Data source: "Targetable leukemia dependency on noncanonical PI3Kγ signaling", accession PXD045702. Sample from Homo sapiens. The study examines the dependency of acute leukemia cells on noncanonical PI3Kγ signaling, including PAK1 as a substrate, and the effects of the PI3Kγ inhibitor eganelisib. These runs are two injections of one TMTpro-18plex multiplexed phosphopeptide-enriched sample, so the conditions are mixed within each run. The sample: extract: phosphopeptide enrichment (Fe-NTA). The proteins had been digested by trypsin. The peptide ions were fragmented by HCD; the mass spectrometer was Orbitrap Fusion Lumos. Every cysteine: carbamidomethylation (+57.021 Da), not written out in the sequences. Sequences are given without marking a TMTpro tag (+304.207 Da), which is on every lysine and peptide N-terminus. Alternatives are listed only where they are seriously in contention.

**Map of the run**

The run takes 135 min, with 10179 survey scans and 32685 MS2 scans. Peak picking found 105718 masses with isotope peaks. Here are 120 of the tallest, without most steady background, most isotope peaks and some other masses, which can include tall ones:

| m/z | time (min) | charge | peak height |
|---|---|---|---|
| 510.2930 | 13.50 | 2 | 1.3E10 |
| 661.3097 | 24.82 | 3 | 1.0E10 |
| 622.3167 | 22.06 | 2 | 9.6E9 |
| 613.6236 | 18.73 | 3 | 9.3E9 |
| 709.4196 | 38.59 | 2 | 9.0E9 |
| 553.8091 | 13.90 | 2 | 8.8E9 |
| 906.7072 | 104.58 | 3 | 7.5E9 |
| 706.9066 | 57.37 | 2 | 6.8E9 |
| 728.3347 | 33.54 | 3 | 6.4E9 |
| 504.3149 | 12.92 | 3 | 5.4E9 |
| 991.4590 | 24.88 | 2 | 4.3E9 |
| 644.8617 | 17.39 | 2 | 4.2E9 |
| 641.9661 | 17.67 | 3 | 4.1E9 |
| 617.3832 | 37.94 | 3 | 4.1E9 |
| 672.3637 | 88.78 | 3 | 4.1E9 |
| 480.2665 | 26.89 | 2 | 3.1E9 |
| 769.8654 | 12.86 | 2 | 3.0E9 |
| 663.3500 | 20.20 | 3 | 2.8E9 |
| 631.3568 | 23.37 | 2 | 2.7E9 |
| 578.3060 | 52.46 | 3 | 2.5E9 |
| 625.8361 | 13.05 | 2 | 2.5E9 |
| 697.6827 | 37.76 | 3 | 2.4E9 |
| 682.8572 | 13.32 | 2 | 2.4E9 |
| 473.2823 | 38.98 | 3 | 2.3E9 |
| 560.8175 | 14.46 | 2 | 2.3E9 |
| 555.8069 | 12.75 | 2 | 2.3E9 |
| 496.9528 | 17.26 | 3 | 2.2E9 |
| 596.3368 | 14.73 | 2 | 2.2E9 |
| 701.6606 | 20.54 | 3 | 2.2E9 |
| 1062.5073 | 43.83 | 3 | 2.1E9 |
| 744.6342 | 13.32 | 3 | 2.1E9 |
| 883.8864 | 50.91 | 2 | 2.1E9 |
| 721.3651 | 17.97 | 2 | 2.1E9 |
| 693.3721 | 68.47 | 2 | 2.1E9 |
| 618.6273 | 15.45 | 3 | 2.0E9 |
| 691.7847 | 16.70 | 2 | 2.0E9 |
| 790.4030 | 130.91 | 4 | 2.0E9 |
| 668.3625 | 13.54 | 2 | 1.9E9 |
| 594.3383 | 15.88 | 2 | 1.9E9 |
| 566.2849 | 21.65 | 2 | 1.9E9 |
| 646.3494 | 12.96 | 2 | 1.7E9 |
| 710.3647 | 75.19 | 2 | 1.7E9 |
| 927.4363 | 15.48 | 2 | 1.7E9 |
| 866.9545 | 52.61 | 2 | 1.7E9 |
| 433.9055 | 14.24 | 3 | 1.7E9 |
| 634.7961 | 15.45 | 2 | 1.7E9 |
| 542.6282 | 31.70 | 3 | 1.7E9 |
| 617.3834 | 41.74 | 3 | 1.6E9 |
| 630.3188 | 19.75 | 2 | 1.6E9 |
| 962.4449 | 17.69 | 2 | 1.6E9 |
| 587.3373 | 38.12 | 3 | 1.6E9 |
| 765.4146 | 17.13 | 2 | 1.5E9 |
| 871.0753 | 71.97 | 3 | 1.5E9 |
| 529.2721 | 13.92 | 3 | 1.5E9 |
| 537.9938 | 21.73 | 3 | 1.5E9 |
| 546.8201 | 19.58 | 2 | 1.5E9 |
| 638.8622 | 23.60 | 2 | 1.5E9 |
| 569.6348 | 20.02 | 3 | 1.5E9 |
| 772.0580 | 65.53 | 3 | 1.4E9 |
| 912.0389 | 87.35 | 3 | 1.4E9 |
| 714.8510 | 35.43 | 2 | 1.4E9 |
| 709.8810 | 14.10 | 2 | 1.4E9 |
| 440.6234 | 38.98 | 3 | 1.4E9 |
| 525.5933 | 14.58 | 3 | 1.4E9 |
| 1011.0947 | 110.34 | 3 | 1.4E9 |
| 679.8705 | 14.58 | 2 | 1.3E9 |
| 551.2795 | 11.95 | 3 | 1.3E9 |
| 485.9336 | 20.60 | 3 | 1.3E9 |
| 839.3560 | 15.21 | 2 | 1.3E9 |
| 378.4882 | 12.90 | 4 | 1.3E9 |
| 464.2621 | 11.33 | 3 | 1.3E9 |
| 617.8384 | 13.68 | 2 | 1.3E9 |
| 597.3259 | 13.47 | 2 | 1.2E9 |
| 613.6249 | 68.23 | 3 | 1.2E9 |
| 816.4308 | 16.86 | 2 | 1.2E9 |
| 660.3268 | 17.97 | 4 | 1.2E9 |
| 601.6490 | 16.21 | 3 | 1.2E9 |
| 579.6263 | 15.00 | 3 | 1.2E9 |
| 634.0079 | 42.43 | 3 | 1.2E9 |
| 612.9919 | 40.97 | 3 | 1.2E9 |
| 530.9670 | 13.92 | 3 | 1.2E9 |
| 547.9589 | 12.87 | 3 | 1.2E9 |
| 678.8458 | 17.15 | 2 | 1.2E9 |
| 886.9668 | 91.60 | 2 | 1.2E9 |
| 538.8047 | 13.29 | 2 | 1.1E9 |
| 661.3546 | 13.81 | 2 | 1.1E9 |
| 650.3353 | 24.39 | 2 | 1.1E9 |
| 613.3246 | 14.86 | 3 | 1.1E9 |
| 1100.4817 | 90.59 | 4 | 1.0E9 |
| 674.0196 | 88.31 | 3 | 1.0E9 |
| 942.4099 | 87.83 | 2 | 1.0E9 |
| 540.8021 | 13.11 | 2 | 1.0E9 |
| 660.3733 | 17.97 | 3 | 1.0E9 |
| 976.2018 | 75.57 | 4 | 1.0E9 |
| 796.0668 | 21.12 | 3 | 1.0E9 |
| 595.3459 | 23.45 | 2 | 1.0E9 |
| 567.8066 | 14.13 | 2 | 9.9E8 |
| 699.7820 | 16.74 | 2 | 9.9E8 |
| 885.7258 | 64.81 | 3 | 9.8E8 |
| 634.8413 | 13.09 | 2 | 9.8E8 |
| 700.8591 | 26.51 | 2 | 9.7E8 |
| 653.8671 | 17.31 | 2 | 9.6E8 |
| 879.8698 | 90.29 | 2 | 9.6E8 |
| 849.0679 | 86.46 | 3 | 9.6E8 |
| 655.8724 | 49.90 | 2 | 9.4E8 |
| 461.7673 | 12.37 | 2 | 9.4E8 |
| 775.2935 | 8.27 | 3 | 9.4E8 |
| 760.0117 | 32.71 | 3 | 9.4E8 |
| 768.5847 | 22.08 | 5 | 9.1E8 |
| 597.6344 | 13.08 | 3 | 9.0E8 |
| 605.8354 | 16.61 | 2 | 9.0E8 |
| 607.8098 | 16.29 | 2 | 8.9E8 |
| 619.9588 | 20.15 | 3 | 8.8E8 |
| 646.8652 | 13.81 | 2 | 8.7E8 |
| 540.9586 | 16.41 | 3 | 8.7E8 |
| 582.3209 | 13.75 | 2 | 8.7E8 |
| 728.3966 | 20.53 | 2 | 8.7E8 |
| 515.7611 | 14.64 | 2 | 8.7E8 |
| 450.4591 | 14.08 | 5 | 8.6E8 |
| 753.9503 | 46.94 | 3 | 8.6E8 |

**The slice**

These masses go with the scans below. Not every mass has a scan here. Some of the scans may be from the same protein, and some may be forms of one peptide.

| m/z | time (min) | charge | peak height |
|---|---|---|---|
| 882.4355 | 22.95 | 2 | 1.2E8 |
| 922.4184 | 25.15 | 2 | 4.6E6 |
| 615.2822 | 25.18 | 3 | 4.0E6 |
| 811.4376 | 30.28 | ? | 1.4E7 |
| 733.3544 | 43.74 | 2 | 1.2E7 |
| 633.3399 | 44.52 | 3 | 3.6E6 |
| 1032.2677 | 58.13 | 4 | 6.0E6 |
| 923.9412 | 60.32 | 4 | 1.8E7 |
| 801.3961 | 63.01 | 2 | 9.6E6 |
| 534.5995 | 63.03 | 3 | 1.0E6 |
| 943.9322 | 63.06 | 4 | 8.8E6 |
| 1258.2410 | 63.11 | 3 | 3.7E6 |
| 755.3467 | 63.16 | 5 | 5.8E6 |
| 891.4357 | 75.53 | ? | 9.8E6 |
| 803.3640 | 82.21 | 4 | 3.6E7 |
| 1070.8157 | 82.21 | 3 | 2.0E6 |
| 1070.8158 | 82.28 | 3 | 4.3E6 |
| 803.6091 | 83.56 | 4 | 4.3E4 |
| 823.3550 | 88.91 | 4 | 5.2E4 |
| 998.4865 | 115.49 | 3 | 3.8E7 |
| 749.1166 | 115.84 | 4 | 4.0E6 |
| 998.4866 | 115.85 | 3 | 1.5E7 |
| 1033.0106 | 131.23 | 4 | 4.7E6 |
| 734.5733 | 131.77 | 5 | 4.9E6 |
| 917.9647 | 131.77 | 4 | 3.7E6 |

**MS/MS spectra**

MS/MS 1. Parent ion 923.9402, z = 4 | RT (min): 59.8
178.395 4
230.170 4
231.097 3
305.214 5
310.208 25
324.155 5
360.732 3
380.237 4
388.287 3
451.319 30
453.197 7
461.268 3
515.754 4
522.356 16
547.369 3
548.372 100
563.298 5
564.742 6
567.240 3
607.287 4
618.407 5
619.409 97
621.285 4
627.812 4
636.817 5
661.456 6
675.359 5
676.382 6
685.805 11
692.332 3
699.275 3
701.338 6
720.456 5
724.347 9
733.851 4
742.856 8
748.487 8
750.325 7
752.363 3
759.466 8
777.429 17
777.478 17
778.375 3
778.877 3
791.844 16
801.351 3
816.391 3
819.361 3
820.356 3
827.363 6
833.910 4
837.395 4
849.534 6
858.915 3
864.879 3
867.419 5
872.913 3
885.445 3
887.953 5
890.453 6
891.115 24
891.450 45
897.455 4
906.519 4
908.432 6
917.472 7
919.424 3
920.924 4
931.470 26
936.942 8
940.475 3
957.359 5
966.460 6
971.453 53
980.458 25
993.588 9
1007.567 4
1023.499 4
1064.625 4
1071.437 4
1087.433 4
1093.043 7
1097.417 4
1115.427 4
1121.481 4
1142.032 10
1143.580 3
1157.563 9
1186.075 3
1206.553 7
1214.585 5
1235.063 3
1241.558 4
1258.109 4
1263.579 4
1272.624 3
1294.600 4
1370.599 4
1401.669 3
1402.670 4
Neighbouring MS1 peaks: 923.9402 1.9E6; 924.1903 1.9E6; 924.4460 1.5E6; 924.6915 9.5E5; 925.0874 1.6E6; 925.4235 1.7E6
Peptide: SS(ph)FNVSDVARPEAAGSPPEEGGCTEGTPAK (70%); or S(ph)SFNVSDVARPEAAGSPPEEGGCTEGTPAK (25%)
Same sequence; the site is what is uncertain.
Protein: Rho GTPase-activating protein 45 (ARHGAP45, Q92619)
Labelled peaks, taking the likeliest candidate: y(3) 619.41, b(16)-H2O^2 971.45, y(1) 451.32, b(16)-H3PO4^2 931.47, y(3)^2 310.21, b(16)^2 980.46, y(5) 777.48, y(2) 522.36, b(19)^2 1142.03, b(10)^2 724.35, b(20)-H3PO4^2 1157.56, y(5)-H2O 759.47, b(15)^2 936.94, int(PPEE) 453.20, b(19)-H3PO4^2 1093.04, b(20)^2 1206.55, b(14)^2 908.43, y(4) 720.46, b(22)-H3PO4^2 1214.59, int(PPE) 324.16, whole tag 305.21, y(14)^2 867.42, b(15)-H3PO4^2 887.95, b(10)-H3PO4^2 675.36, b(7) 1121.48, y(6) 906.52, b(22)^2 1263.58, y(7) 1007.57, y(5)-H2O^2 380.24, b(7)-H3PO4 1023.50, b(23)-H3PO4^2 1294.60, b(12)^2 837.40, int(TE) 231.10, b(21)^2 1235.06, b(4) 820.36, b(5) 919.42, b(2)-H3PO4 461.27, b(21)-H3PO4^2 1186.08, int(PPEEGG) 567.24, y(4)^2 360.73, b(13)^2 872.91

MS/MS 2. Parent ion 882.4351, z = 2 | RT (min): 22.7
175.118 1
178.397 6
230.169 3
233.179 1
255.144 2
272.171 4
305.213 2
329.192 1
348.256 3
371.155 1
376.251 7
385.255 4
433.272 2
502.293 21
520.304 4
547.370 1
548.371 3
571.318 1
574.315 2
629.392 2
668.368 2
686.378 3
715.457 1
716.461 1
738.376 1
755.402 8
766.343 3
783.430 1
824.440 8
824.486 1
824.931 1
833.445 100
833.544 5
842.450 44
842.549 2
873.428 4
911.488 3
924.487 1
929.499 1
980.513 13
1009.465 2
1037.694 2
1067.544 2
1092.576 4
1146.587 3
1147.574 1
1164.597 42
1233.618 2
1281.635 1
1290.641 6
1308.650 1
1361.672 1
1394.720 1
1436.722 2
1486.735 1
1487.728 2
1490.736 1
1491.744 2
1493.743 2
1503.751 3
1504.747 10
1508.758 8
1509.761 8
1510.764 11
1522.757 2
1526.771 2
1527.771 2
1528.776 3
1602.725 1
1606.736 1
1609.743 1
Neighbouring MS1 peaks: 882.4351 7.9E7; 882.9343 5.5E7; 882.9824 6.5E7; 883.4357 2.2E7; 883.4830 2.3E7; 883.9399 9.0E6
Peptide: AGS(ph)PSPQPSGELPR (99%)
Protein: Rho GTPase-activating protein 45 (ARHGAP45, Q92619)
Labelled peaks: precursor-H3PO4^2 833.45, y(11) 1164.60, b(3)-H3PO4 502.29, y(9) 980.51, y(7) 755.40, b(1) 376.25, y(13)-H3PO4 1290.64, precursor-H2O^2 873.43, y(3) 385.26, y(2) 272.17, b(5)-H2O 766.34, b(7)-H3PO4 911.49, b(5)-H3PO4 686.38, y(11)-H2O 1146.59, a(1) 348.26, whole tag 305.21, b(2) 433.27, y(2)-NH3 255.14, y(12)-H3PO4 1233.62, b(7) 1009.47, y(10) 1067.54, y(1) 175.12, y(5) 571.32, b(6)-H3PO4 783.43, b(11)-H3PO4 1281.64, b(12)-H3PO4 1394.72, int(PSGE) 371.16, y(7)-NH3 738.38, y(11)-NH3 1147.57

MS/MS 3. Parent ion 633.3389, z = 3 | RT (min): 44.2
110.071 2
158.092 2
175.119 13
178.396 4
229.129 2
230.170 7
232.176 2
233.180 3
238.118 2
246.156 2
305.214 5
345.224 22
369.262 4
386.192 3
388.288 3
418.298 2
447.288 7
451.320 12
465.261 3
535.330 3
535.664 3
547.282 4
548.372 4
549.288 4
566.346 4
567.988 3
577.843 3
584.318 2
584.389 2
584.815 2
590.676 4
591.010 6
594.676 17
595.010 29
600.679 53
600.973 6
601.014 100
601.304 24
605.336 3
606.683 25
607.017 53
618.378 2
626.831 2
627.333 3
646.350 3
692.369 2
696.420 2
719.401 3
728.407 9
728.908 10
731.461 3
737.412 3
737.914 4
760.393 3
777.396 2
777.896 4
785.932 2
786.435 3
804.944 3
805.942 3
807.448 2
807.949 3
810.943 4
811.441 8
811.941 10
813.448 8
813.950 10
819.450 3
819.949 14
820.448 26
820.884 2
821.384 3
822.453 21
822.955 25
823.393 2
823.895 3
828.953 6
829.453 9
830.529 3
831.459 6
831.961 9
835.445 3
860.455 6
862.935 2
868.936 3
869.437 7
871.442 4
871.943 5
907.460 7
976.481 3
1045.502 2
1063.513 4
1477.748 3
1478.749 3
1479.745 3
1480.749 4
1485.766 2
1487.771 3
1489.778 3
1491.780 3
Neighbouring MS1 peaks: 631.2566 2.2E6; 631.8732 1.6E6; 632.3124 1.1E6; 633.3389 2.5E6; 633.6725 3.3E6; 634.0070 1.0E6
Peptide: KSS(ph)FNVSDVAR (90%); or KS(ph)SFNVSDVAR (10%)
Same sequence; the site is what is uncertain.
Protein: Rho GTPase-activating protein 45 (ARHGAP45, Q92619)
Labelled peaks, taking the likeliest candidate: precursor-H3PO4^3+i 601.01, precursor-H3PO4^3 600.68, y(3) 345.22, y(1) 175.12, b(8)-H3PO4^2+i 728.91, b(8)-H3PO4^2 728.41, b(3)-H3PO4^2 447.29, y(8) 907.46, whole tag 305.21, b(1)^2 369.26, y(10)-H3PO4 1063.51, b(8)^2+i 777.90, y(5) 547.28, b(5)-H3PO4^2 577.84, precursor-H2O^3 627.33, y(6) 646.35, y(7) 760.39, y(9)-H3PO4 976.48, y(2)-NH3 229.13, b(8)^2 777.40, y(2) 246.16, b(5)^2 626.83, y(1)-NH3 158.09

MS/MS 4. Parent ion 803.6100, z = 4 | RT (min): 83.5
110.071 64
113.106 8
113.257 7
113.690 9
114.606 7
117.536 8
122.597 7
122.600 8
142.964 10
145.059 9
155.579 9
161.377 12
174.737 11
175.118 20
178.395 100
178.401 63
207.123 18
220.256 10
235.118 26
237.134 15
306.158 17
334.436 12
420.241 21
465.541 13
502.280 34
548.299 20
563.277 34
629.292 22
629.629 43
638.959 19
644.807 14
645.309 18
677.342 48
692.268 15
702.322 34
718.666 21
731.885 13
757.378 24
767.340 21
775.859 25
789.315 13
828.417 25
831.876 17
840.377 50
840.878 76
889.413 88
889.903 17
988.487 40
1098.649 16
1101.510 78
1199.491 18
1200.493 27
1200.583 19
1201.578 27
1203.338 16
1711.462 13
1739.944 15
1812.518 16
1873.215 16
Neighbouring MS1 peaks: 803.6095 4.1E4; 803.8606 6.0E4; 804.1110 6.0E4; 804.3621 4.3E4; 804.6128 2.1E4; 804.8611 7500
Peptide: DQEPDVHYDFEPHVS(ph)AN(deam)AWSPVMR (90%)
Protein: Rho GTPase-activating protein 45 (ARHGAP45, Q92619)
Labelled peaks: b(5) 889.41, y(10)-H3PO4 1101.51, b(11)^2+i 840.88, H immonium 110.07, b(11)^2 840.38, b(3) 677.34, b(6) 988.49, b(7)^2 563.28, y(4) 502.28, b(9)^2 702.32, y(11)-H3PO4+i 1201.58, y(10)+i 1200.49, int(PH) 235.12, b(10)^2 775.86, y(7)-H2O 828.42, b(1) 420.24, b(10)-NH3^2 767.34, y(1) 175.12, b(2) 548.30, y(11)-H3PO4 1200.58, int(PH-CO) 207.12, y(10) 1199.49, b(8)^2+i 645.31, y(2) 306.16, int(VH) 237.13, b(8)^2 644.81

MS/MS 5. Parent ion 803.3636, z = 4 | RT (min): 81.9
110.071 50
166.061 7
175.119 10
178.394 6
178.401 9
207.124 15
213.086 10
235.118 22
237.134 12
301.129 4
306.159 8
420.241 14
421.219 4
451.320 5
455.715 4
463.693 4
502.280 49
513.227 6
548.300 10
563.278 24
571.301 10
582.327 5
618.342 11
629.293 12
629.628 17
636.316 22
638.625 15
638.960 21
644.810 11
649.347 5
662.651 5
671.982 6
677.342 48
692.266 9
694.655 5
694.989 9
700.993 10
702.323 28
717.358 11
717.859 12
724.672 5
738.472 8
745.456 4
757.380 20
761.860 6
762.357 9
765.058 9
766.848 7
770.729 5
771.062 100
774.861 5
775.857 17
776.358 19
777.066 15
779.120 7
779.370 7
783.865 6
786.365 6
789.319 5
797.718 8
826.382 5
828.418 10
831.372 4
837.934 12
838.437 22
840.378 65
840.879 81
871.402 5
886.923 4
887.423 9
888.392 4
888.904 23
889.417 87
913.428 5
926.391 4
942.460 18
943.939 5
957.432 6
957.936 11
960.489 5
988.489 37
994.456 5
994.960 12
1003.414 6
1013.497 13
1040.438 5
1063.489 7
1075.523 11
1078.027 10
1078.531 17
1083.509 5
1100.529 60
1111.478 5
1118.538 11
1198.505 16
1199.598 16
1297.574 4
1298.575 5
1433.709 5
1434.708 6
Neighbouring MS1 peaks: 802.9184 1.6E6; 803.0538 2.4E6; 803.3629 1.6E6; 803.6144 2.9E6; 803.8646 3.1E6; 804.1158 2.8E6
Against scan 4, the neutral mass is about 0.99 Da lighter. Shared peaks include scan 4's b(7)^2, b(8)^2, b(9)^2, b(10)^2, b(11)^2, y(1), y(2) and y(4). Shifted by that mass: scan 4's y(10) to 1198.51.
Peptide: DQEPDVHYDFEPHVSANAWS(ph)PVMR (99%)
Protein: Rho GTPase-activating protein 45 (ARHGAP45, Q92619)
Labelled peaks: b(5) 889.42, b(11)^2+i 840.88, b(11)^2 840.38, y(10)-H3PO4 1100.53, H immonium 110.07, y(4) 502.28, b(3) 677.34, b(6) 988.49, b(9)^2 702.32, b(7)^2 563.28, b(12)^2 888.90, int(PH) 235.12, b(13)^3+i 638.96, b(10)^2+i 776.36, y(8)-H3PO4 942.46, b(10)^2 775.86, y(11)-H3PO4 1199.60, y(10) 1198.51, int(PH-CO) 207.12, b(13)^3 638.63, b(1) 420.24, y(9)-H3PO4 1013.50, y(13)-H3PO4^2+i 717.86, int(VH) 237.13, y(13)-H3PO4^2 717.36, b(8)^2 644.81, b(13)^2+i 957.94, y(1) 175.12, b(2) 548.30, y(7)-H3PO4 828.42, y(5)-H3PO4 571.30, int(PD) 213.09, b(17)^3 762.36, y(2) 306.16, b(10)-H2O^2 766.85, b(13)^2 957.43, y(13)-H3PO4+i 1434.71, y(11)+i 1298.58, y(9) 1111.48, a(6) 960.49, a(3) 649.35, y(13)-H3PO4 1433.71, y(17)-H3PO4^2 994.46, y(8) 1040.44, y(11) 1297.57, b(11)-H2O^2 831.37, y(7) 926.39, int(HY) 301.13, y(22)^3 888.39, int(PHVS) 421.22

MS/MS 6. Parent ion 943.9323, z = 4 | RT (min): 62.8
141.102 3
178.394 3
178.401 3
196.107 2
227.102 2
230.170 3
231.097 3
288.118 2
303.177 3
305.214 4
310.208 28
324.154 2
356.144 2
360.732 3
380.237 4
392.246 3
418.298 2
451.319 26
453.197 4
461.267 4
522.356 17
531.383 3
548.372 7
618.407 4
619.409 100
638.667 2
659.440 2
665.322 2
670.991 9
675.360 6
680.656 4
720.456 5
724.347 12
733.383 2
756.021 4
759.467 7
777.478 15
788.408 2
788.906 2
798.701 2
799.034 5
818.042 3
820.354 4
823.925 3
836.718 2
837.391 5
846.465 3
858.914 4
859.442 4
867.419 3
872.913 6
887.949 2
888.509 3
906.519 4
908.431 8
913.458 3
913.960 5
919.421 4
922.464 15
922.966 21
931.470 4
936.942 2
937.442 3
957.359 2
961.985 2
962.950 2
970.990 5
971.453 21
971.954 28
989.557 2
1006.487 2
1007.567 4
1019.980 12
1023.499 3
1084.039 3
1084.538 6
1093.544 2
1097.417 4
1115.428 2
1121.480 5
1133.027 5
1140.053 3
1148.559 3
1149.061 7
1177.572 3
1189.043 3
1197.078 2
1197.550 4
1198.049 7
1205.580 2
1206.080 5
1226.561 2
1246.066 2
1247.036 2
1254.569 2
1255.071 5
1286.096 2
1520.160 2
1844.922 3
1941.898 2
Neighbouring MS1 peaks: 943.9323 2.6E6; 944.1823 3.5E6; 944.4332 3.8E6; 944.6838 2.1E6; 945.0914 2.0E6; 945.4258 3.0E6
Peptide: SS(ph)FNVSDVARPEAAGS(ph)PPEEGGCTEGTPAK (98%)
Protein: Rho GTPase-activating protein 45 (ARHGAP45, Q92619)
Labelled peaks: y(3) 619.41, b(16)-H3PO4^2+i 971.95, y(3)^2 310.21, y(1) 451.32, b(16)-H3PO4^2 971.45, y(2) 522.36, y(5) 777.48, b(10)^2 724.35, b(17)-H3PO4^2 1019.98, b(14)^2 908.43, b(20)-H3PO4^2+i 1198.05, y(5)-H2O 759.47, b(10)-H3PO4^2 675.36, b(13)^2 872.91, y(4) 720.46, b(19)-H3PO4^2 1133.03, b(12)^2 837.39, b(22)-H3PO4^2+i 1255.07, b(7) 1121.48, b(20)-H3PO4^2 1197.55, y(6) 906.52, whole tag 305.21, b(4) 820.35, b(14)-H3PO4^2 859.44, int(PPEE) 453.20, b(2)-H3PO4 461.27, b(5) 919.42, y(5)-H2O^2 380.24, y(7) 1007.57, y(6)-H2O 888.51, b(7)-H3PO4 1023.50, y(14)^2 867.42, b(15)^2+i 937.44, b(13)-H3PO4^2 823.93, int(TE) 231.10, b(1) 392.25, y(4)^2 360.73, b(15)^2 936.94, b(22)-H3PO4^2 1254.57, b(15)-H3PO4^2 887.95, b(16)-H3PO4 1941.90, int(PPE) 324.15, b(12)-H3PO4^2+i 788.91, int(PE) 227.10, b(12)-H3PO4^2 788.41, y(7)-H2O 989.56, int(PEE) 356.14, int(TEG) 288.12

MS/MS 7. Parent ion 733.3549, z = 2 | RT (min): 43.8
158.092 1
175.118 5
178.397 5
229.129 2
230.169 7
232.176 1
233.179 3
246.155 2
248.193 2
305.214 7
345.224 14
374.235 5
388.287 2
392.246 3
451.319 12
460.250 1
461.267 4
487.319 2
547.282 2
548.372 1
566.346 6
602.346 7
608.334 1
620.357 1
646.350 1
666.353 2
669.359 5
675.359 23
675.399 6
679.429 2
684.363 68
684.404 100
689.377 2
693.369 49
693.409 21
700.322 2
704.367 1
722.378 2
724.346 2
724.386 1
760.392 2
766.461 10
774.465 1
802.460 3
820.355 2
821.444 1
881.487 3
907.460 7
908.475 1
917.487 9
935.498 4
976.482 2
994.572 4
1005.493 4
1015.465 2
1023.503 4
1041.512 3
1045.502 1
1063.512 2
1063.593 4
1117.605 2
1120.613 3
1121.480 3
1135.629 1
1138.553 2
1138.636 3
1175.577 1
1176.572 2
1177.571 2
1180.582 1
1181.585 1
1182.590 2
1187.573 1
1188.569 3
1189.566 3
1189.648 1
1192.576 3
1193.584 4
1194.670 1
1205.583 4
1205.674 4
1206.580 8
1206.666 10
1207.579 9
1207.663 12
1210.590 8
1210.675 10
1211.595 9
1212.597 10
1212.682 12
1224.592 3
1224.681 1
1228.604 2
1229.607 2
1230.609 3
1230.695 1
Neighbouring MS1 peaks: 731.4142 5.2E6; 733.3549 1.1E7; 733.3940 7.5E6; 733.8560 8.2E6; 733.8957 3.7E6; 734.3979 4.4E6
Compared with scan 3, the neutral mass is about 432.30 Da lighter. Shared peaks include scan 3's y(1), y(2), y(3), y(5), y(6), y(7) and y(8).
Peptide: SS(ph)FNVSDVAR (90%); or S(ph)SFNVSDVAR (10%)
Same sequence; the site is what is uncertain.
Protein: Rho GTPase-activating protein 45 (ARHGAP45, Q92619)
Labelled peaks, taking the likeliest candidate: precursor-H3PO4^2 684.36, y(3) 345.22, y(8) 907.46, whole tag 305.21, y(1) 175.12, b(7)-H3PO4 1023.50, b(2)-H3PO4 461.27, b(1) 392.25, b(7) 1121.48, y(9)-H3PO4 976.48, precursor-H2O^2 724.35, y(5) 547.28, y(7) 760.39, b(4)-H3PO4 722.38, b(4) 820.36, y(2)-NH3 229.13, y(2) 246.16, y(6) 646.35, b(5)-H3PO4 821.44, y(4) 460.25, y(1)-NH3 158.09, b(3)-H3PO4 608.33, b(6)-H3PO4 908.48

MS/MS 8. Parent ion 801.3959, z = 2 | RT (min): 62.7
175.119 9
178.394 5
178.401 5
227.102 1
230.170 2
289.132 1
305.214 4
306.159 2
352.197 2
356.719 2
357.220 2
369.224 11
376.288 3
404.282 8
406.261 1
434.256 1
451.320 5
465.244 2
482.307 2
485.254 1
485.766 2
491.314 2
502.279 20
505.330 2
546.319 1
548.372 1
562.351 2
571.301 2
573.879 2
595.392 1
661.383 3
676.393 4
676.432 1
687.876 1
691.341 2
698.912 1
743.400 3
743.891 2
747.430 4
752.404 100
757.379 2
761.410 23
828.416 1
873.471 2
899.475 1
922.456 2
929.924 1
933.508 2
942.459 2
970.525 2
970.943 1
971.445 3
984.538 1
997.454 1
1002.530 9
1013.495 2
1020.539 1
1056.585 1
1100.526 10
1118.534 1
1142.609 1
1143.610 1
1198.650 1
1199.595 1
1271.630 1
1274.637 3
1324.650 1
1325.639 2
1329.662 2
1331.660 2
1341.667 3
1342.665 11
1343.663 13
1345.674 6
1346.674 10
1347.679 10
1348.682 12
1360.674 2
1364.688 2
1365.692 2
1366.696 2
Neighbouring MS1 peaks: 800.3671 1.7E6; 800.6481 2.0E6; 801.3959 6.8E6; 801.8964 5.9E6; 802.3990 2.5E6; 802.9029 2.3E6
Relative to scan 5, this peptide measures about 1608.65 Da lighter. The peaks in common include scan 5's y(1), y(2) and y(4).
Peptide: VSANAWS(ph)PVMR (99%)
Protein: Rho GTPase-activating protein 45 (ARHGAP45, Q92619)
Labelled peaks: precursor-H3PO4^2 752.40, y(4) 502.28, b(7)-H3PO4 1002.53, y(1) 175.12, b(1) 404.28, b(5) 747.43, b(4) 676.39, whole tag 305.21, a(1) 376.29, y(2) 306.16, y(6)-H3PO4 757.38, b(2) 491.31, y(8)-H3PO4 942.46, b(6) 933.51, b(3) 562.35, y(5)-H3PO4 571.30, y(9)-H3PO4 1013.50, y(7)-H3PO4 828.42, y(4)-NH3 485.25, b(9)-H3PO4 1198.65, y(2)-NH3 289.13

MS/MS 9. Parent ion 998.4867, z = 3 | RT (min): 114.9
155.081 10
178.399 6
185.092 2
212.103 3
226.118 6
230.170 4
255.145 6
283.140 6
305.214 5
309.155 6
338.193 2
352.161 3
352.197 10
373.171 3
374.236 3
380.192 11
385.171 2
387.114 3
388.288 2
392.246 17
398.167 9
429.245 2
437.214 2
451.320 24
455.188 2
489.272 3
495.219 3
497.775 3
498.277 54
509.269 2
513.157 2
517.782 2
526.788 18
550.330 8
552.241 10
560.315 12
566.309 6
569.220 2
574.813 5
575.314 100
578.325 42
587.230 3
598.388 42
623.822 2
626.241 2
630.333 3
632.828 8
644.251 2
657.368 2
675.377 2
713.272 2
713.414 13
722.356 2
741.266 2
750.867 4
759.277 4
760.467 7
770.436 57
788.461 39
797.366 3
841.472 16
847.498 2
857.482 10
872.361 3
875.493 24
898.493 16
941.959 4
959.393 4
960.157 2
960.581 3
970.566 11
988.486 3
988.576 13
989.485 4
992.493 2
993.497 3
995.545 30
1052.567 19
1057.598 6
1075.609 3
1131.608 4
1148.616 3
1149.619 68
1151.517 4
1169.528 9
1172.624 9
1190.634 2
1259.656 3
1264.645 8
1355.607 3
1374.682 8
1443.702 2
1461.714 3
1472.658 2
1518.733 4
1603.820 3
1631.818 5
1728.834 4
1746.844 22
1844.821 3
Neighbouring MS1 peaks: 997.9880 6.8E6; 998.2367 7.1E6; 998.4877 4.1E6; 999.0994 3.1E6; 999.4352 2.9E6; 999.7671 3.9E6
Peptide: SWPLSISDS(ph)DSGLDPGPGAGDFK (95%)
Protein: Rho GTPase-activating protein 45 (ARHGAP45, Q92619)
Labelled peaks: y(9)^2 575.31, y(9) 1149.62, y(4) 770.44, y(7)^2 498.28, b(2) 578.33, y(2) 598.39, b(4) 788.46, y(7) 995.55, b(5) 875.49, y(1) 451.32, b(14)-H3PO4 1746.84, y(8) 1052.57, y(8)^2 526.79, b(1) 392.25, y(6) 898.49, y(5) 841.47, y(3) 713.41, b(6) 988.58, b(2)-H2O 560.32, int(PGPGA) 380.19, b(6)-H2O 970.57, b(5)-H2O 857.48, int(PG) 155.08, int(PGAGD) 398.17, b(8)-H2O 1172.62, a(2) 550.33, y(10)^2 632.83, y(10) 1264.65, b(10)-H3PO4 1374.68, a(4) 760.47, int(PGPG) 309.16, y(9)-H2O^2 566.31, int(PGA) 226.12, int(GPGA) 283.14, b(7)-H2O 1057.60, whole tag 305.21, b(13)-H3PO4 1631.82, y(9)-H2O 1131.61, y(20)-NH3^2 1151.52, b(12)-H3PO4 1518.73, b(14) 1844.82, int(GPG) 212.10, a(6) 960.58, y(7)-H2O^2 489.27, int(DSGL) 373.17, b(9)-H3PO4 1259.66, b(11)-H3PO4 1461.71, b(7) 1075.61, int(PGPGAG) 437.21, y(10)-H2O^2 623.82, y(8)-H2O^2 517.78, b(3) 675.38, b(10) 1472.66, b(3)-H2O 657.37, b(8) 1190.63, a(5) 847.50

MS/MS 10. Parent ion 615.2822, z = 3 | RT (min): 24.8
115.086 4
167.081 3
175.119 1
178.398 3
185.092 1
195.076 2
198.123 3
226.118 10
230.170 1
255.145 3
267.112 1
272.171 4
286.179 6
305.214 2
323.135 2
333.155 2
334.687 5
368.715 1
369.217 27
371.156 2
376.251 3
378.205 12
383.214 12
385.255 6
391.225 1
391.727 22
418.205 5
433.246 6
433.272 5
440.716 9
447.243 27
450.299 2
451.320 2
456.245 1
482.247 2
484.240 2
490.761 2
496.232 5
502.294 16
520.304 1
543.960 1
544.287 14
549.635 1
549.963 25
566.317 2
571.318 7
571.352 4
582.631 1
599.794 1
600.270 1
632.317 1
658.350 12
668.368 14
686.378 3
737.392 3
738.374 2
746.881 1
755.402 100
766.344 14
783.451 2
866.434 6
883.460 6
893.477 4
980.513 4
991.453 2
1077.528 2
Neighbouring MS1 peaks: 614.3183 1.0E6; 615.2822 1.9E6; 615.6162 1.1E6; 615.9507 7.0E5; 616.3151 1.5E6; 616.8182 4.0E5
Compared with scan 2, this peptide measures about 79.97 Da heavier. The peaks in common include scan 2's b(1), b(2), y(1), y(2), y(3), y(5), y(7) and y(9).
Peptide: AGS(ph)PS(ph)PQPSGELPR (99%)
Protein: Rho GTPase-activating protein 45 (ARHGAP45, Q92619)
Labelled peaks: y(7) 755.40, b(3)-H3PO4 502.29, b(5)-H3PO4 766.34, y(7)^2 378.21, y(6) 658.35, int(PQ) 226.12, y(5) 571.32, y(8)-NH3 866.43, y(8) 883.46, y(3) 385.26, b(2) 433.27, y(9) 980.51, y(2) 272.17, b(1) 376.25, int(PQ-CO) 198.12, int(PS-H2O) 167.08, y(7)-H2O 737.39, y(2)-NH3 255.15, y(9)-NH3^2 482.25, y(9)^2 490.76, b(7)-H3PO4 991.45, int(PSGE) 371.16, int(PSGEL) 484.24, y(7)-NH3 738.37, whole tag 305.21, int(PS) 185.09, y(1) 175.12, b(3) 600.27

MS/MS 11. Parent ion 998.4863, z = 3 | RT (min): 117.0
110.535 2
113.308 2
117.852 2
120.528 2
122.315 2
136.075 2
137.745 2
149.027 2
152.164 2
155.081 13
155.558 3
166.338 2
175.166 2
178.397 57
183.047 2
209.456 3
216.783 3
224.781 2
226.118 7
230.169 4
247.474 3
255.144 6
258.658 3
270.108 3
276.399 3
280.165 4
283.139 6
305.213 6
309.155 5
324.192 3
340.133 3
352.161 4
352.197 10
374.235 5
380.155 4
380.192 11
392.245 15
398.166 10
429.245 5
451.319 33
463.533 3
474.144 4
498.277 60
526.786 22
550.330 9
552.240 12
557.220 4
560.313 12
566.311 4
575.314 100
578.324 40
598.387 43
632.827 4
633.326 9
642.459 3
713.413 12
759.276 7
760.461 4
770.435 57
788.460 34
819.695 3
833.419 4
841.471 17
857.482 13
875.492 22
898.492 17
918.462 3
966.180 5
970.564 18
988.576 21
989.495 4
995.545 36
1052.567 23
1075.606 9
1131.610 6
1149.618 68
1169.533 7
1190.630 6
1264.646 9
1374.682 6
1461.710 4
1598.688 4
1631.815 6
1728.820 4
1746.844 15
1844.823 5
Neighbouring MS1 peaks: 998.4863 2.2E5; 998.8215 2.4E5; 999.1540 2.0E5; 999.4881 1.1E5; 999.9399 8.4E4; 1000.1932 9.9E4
The same precursor as scan 9, but 2 min later. Recurring here: scan 9's y(7), y(7)^2, y(8), y(8)^2, y(9), y(9)^2, y(10) and y(10)^2.
Peptide: SWPLSISDS(ph)DSGLDPGPGAGDFK (85%); or SWPLSISDSDS(ph)GLDPGPGAGDFK (15%)
Same sequence; the site is what is uncertain.
Protein: Rho GTPase-activating protein 45 (ARHGAP45, Q92619)
Labelled peaks, taking the likeliest candidate: y(9)^2 575.31, y(9) 1149.62, y(7)^2 498.28, y(4) 770.44, y(2) 598.39, b(2) 578.32, y(7) 995.55, b(4) 788.46, y(1) 451.32, y(8) 1052.57, b(5) 875.49, y(8)^2 526.79, b(6) 988.58, b(6)-H2O 970.56, y(5) 841.47, y(6) 898.49, b(14)-H3PO4 1746.84, b(1) 392.25, int(PG) 155.08, b(5)-H2O 857.48, y(3) 713.41, b(2)-H2O 560.31, int(PGPGA) 380.19, int(PGAGD) 398.17, a(2) 550.33, b(7) 1075.61, y(10) 1264.65, int(PGA) 226.12, b(8) 1190.63, b(10)-H3PO4 1374.68, whole tag 305.21, int(GPGA) 283.14, y(9)-H2O 1131.61, b(13)-H3PO4 1631.82, int(PGPG) 309.16, b(14) 1844.82, b(11)-H3PO4 1461.71, y(9)-H2O^2 566.31, y(10)^2 632.83, b(12)-H2O 1598.69, a(4) 760.46, int(DPG) 270.11

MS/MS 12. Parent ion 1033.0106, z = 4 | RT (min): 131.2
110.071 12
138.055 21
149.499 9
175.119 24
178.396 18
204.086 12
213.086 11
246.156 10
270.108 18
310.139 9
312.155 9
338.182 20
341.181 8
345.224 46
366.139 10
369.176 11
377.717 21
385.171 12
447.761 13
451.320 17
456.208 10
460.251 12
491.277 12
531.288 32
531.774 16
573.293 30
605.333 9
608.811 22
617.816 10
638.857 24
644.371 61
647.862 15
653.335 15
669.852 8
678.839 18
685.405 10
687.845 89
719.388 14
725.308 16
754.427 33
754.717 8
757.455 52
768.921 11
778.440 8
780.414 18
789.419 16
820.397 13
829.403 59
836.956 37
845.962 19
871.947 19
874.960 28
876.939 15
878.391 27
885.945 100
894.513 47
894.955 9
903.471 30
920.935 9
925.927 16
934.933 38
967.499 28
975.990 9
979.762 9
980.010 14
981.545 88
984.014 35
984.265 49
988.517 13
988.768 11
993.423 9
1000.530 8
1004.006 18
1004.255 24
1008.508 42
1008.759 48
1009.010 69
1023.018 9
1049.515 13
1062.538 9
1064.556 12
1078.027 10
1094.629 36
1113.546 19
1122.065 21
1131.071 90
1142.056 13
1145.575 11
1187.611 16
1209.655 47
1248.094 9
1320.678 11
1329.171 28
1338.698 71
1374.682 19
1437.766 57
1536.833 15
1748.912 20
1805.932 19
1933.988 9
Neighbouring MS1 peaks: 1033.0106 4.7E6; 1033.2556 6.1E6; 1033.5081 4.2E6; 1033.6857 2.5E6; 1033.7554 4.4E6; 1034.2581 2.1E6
Peptide: SHRS(ph)PLTAAS(ph)PGELPTEGAGPDVVEDISHLLADVAR (60%); or SHRS(ph)PLT(ph)AASPGELPTEGAGPDVVEDISHLLADVAR (15%); or S(ph)HRSPLTAAS(ph)PGELPTEGAGPDVVEDISHLLADVAR (10%); or something unlisted (15%)
Same sequence; the site is what is uncertain.
Protein: Rho GTPase-activating protein 45 (ARHGAP45, Q92619)
Labelled peaks, taking the likeliest candidate: b(14)-H3PO4^2 885.95, y(22)^2 1131.07, b(10)-H3PO4^2 687.85, y(9) 981.55, y(12) 1338.70, precursor-H3PO4^4+2i 1009.01, y(6) 644.37, b(13)-H3PO4^2 829.40, y(13) 1437.77, y(7) 757.46, precursor-H3PO4^4+i 1008.76, y(11) 1209.66, y(8) 894.51, y(3) 345.22, precursor-H3PO4^4 1008.51, b(14)^2 934.93, y(10) 1094.63, b(4)-H3PO4 754.43, y(5) 531.29, y(17)^2 903.47, b(7)-H2O^2 573.29, y(19)^2 967.50, y(16)^2 874.96, y(26)^2 1329.17, b(13)^2 878.39, y(1) 175.12, b(8)-H2O^2 608.81, b(4)-H3PO4^2 377.72, y(22)-H2O^2 1122.07, int(ISH) 338.18, y(16) 1748.91, y(17) 1805.93, b(10)-H3PO4 1374.68, b(19)-H3PO4^2 1113.55, int(GPD) 270.11, b(6)^2 531.77, b(14)-H2O^2 925.93, y(23)^2 1187.61, y(14) 1536.83, b(9)^2 653.34, y(13)^2 719.39, b(20)-H3PO4^2 1142.06, b(17)-H3PO4^2 1049.52, y(8)^2 447.76, H immonium 110.07, int(PTEG) 385.17, y(4) 460.25, y(9)^2 491.28, b(7)-H2O 1145.58, y(14)^2 768.92, y(12)-H2O 1320.68, int(PD) 213.09, int(GPDV) 369.18, y(2) 246.16, b(3) 685.41, b(8)^2 617.82, b(18)-H3PO4^2 1078.03, int(PTEGA) 456.21, y(19) 1933.99, b(22)-H3PO4^2 1248.09, y(17)-NH3^2 894.96, int(PDV) 312.16, y(11)^2 605.33, b(6) 1062.54, y(20)-H2O^2 1023.02, y(12)^2 669.85

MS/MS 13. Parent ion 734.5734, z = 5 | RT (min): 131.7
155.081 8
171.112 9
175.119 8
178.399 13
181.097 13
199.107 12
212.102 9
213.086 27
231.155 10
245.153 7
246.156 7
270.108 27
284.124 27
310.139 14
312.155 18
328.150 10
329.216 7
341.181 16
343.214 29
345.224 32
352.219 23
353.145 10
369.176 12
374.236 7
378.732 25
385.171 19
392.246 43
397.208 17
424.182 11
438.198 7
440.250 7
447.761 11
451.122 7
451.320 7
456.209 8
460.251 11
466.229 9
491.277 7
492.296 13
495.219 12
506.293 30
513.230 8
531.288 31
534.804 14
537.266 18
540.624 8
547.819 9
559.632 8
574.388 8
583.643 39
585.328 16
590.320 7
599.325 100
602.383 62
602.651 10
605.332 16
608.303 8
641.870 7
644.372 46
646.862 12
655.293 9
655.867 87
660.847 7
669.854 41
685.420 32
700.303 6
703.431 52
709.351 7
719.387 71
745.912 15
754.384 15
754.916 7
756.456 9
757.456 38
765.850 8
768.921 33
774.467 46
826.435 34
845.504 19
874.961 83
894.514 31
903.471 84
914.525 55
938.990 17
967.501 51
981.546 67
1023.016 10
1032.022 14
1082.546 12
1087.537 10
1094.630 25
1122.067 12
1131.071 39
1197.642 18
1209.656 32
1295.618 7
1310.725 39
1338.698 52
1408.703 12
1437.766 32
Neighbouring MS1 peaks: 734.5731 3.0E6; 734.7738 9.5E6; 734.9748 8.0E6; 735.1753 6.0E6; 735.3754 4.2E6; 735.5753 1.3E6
Peptide: SPLTAAS(ph)PGELPTEGAGPDVVEDISHLLADVAR (99%)
Protein: Rho GTPase-activating protein 45 (ARHGAP45, Q92619)
Labelled peaks: y(17)^2 903.47, y(16)^2 874.96, y(13)^2 719.39, y(9) 981.55, b(3) 602.38, b(7)-H3PO4 914.53, y(12) 1338.70, b(4) 703.43, y(19)^2 967.50, y(6) 644.37, b(5) 774.47, b(1) 392.25, y(12)^2 669.85, b(11)-H3PO4 1310.73, y(16)^3 583.64, y(22)^2 1131.07, y(7) 757.46, y(15)^2 826.44, y(14)^2 768.92, y(3) 345.22, y(13) 1437.77, b(4)-H2O 685.42, y(11) 1209.66, y(5) 531.29, y(8) 894.51, int(GPD) 270.11, int(PGE) 284.12, int(PD) 213.09, y(10) 1094.63, b(6) 845.50, int(PTEG) 385.17, int(PDV) 312.16, b(10)-H3PO4 1197.64, int(PGEL) 397.21, y(18)^2 938.99, y(11)^2 605.33, y(22)^3 754.38, y(20)^2 1032.02, int(PTE-H2O) 310.14, int(PT-H2O) 181.10, y(21)^2 1082.55, int(GPDV) 369.18, y(22)-H2O^2 1122.07, int(PT) 199.11, b(11) 1408.70, y(4) 460.25, y(8)^2 447.76, y(20)-H2O^2 1023.02, int(PTE) 328.15, y(17)^3 602.65, y(10)^2 547.82, b(5)-H2O 756.46, int(VA) 171.11, int(PDVVED) 655.29, y(1) 175.12, int(PTEGAG) 513.23, int(PTEGA) 456.21, a(3) 574.39, int(PG) 155.08, y(12)-H2O^2 660.85, b(10) 1295.62, y(9)^2 491.28, int(S(ph)PGE) 451.12, y(2) 246.16

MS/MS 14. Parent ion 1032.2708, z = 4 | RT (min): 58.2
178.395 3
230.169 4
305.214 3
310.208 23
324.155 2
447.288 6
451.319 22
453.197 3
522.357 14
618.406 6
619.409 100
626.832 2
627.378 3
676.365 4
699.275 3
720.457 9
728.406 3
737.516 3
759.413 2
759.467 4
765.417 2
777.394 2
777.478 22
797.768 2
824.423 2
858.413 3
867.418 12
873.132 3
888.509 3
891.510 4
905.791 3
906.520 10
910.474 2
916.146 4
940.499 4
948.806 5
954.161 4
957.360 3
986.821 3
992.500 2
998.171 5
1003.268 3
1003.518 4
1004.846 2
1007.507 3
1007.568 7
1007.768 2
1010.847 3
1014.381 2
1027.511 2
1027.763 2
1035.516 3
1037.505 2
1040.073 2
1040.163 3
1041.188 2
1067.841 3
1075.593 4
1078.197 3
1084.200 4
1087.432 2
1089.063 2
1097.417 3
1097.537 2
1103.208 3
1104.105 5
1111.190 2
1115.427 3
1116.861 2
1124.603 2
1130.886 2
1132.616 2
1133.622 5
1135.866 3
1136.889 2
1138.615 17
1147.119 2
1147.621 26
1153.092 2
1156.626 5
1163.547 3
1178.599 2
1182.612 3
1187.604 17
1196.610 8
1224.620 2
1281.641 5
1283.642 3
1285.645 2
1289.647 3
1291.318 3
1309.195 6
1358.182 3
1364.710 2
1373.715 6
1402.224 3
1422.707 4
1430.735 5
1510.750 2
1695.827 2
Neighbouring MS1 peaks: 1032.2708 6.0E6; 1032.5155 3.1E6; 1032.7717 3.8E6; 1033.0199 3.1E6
Peptide: KS(ph)SFNVSDVARPEAAGSPPEEGGCTEGTPAK picked at isotope +1 (55%); or KSS(ph)FNVSDVARPEAAGSPPEEGGCTEGTPAK picked at isotope +1 (40%)
Same sequence; the site is what is uncertain.
Protein: Rho GTPase-activating protein 45 (ARHGAP45, Q92619)
Labelled peaks, taking the likeliest candidate: y(3) 619.41, b(17)-H3PO4^2 1147.62, y(3)^2 310.21, y(5) 777.48, y(1) 451.32, b(4) 1138.62, b(17)-H2O^2 1187.60, y(2) 522.36, y(14)^2 867.42, y(6) 906.52, y(4) 720.46, b(17)^2 1196.61, y(7) 1007.57, b(3)-H3PO4^2 447.29, b(21)-H3PO4^2 1373.72, b(20)-H3PO4^2 1309.20, b(16)-H3PO4^2 1104.11, b(21)^3 948.81, y(10) 1281.64, b(23)-H3PO4^2 1430.74, y(5)-H2O 759.47, b(11)-H3PO4^2 891.51, b(21)^2 1422.71, b(11)^2 940.50, b(15)-H3PO4^2 1075.59, b(6)^2 676.37, b(8)-H3PO4^2 728.41, b(20)^3 905.79, y(6)-H2O 888.51, b(22)-H3PO4^2 1402.22, int(PPEE) 453.20, b(1) 737.52, b(23)^3 986.82, y(14)-H2O^2 858.41, b(20)^2 1358.18, b(27)^3 1135.87, whole tag 305.21, b(24)^3 1040.16, b(6)-H3PO4^2 627.38, b(8)^2 777.39, precursor-H2O^4 1027.51, b(26)^3 1116.86, b(16)^2 1153.09, int(PPE) 324.16, y(9) 1224.62, precursor-NH3^4 1027.76, b(14)^2 1089.06, b(14)-H3PO4^2 1040.07, b(5)^2 626.83, b(24)-H3PO4^2 1510.75

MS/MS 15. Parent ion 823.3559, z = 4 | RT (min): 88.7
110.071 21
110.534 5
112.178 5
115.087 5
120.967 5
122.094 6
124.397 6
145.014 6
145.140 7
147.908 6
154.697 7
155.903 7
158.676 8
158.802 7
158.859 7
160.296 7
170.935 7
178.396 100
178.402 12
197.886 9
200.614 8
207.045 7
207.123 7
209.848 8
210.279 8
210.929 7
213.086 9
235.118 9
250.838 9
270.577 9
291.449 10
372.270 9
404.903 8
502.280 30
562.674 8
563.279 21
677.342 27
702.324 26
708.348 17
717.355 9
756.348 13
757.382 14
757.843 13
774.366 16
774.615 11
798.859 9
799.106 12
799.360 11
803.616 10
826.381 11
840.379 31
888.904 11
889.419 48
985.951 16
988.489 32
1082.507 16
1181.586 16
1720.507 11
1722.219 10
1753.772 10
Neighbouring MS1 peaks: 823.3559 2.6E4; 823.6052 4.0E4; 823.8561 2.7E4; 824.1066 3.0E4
Against scan 5, this peptide measures about 79.97 Da heavier. Shared peaks include scan 5's b(3), b(5), b(6), b(7)^2, b(9)^2, b(11)^2, b(12)^2 and y(4).
Peptide: DQEPDVHYDFEPHVS(ph)ANAWS(ph)PVMR (90%)
Protein: Rho GTPase-activating protein 45 (ARHGAP45, Q92619)
Labelled peaks: b(5) 889.42, b(6) 988.49, b(11)^2 840.38, y(4) 502.28, b(3) 677.34, b(9)^2 702.32, b(7)^2 563.28, H immonium 110.07, precursor-H3PO4^4+i 799.11, b(12)^2 888.90, precursor-H3PO4^4+2i 799.36, precursor-H3PO4^4 798.86

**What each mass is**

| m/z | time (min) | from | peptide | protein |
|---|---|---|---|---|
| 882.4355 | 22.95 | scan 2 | AGS(ph)PSPQPSGELPR | ARHGAP45 |
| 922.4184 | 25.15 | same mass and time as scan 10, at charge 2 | AGS(ph)PS(ph)PQPSGELPR | ARHGAP45 |
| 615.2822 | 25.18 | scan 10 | AGS(ph)PS(ph)PQPSGELPR | ARHGAP45 |
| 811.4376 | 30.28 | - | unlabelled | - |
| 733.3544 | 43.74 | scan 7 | SS(ph)FNVSDVAR (site uncertain) | ARHGAP45 |
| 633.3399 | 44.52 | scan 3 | KSS(ph)FNVSDVAR (site uncertain) | ARHGAP45 |
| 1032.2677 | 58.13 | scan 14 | KS(ph)SFNVSDVARPEAAGSPPEEGGCTEGTPAK picked at isotope +1 (site uncertain) | ARHGAP45 |
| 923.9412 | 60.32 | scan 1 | SS(ph)FNVSDVARPEAAGSPPEEGGCTEGTPAK (site uncertain) | ARHGAP45 |
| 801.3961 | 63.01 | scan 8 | VSANAWS(ph)PVMR | ARHGAP45 |
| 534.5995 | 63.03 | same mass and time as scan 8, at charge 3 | VSANAWS(ph)PVMR | ARHGAP45 |
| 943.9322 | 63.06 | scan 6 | SS(ph)FNVSDVARPEAAGS(ph)PPEEGGCTEGTPAK | ARHGAP45 |
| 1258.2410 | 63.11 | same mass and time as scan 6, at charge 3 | SS(ph)FNVSDVARPEAAGS(ph)PPEEGGCTEGTPAK | ARHGAP45 |
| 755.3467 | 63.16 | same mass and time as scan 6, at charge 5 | SS(ph)FNVSDVARPEAAGS(ph)PPEEGGCTEGTPAK | ARHGAP45 |
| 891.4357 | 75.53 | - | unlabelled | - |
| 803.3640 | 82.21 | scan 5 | DQEPDVHYDFEPHVSANAWS(ph)PVMR | ARHGAP45 |
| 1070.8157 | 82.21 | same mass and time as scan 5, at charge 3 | DQEPDVHYDFEPHVSANAWS(ph)PVMR | ARHGAP45 |
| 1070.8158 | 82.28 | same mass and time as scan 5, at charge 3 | DQEPDVHYDFEPHVSANAWS(ph)PVMR | ARHGAP45 |
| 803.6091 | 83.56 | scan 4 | DQEPDVHYDFEPHVS(ph)AN(deam)AWSPVMR | ARHGAP45 |
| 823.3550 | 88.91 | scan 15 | DQEPDVHYDFEPHVS(ph)ANAWS(ph)PVMR | ARHGAP45 |
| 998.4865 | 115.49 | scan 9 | SWPLSISDS(ph)DSGLDPGPGAGDFK | ARHGAP45 |
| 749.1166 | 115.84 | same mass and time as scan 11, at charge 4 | SWPLSISDS(ph)DSGLDPGPGAGDFK (site uncertain) | ARHGAP45 |
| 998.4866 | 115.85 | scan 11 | SWPLSISDS(ph)DSGLDPGPGAGDFK (site uncertain) | ARHGAP45 |
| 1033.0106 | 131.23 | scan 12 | SHRS(ph)PLTAAS(ph)PGELPTEGAGPDVVEDISHLLADVAR (site uncertain) | ARHGAP45 |
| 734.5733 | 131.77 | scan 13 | SPLTAAS(ph)PGELPTEGAGPDVVEDISHLLADVAR | ARHGAP45 |
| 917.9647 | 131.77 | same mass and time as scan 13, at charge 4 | SPLTAAS(ph)PGELPTEGAGPDVVEDISHLLADVAR | ARHGAP45 |

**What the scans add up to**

- Scans 1, 2, 3, 4, 5, 6, 7, 8, 9, 10, 11, 12, 13, 14 and 15: 10 peptides of Rho GTPase-activating protein 45 (ARHGAP45, Q92619). These scans cover residues 21-34, 90-125, 550-573, 576-606 and 619-641 of its 1136 residues.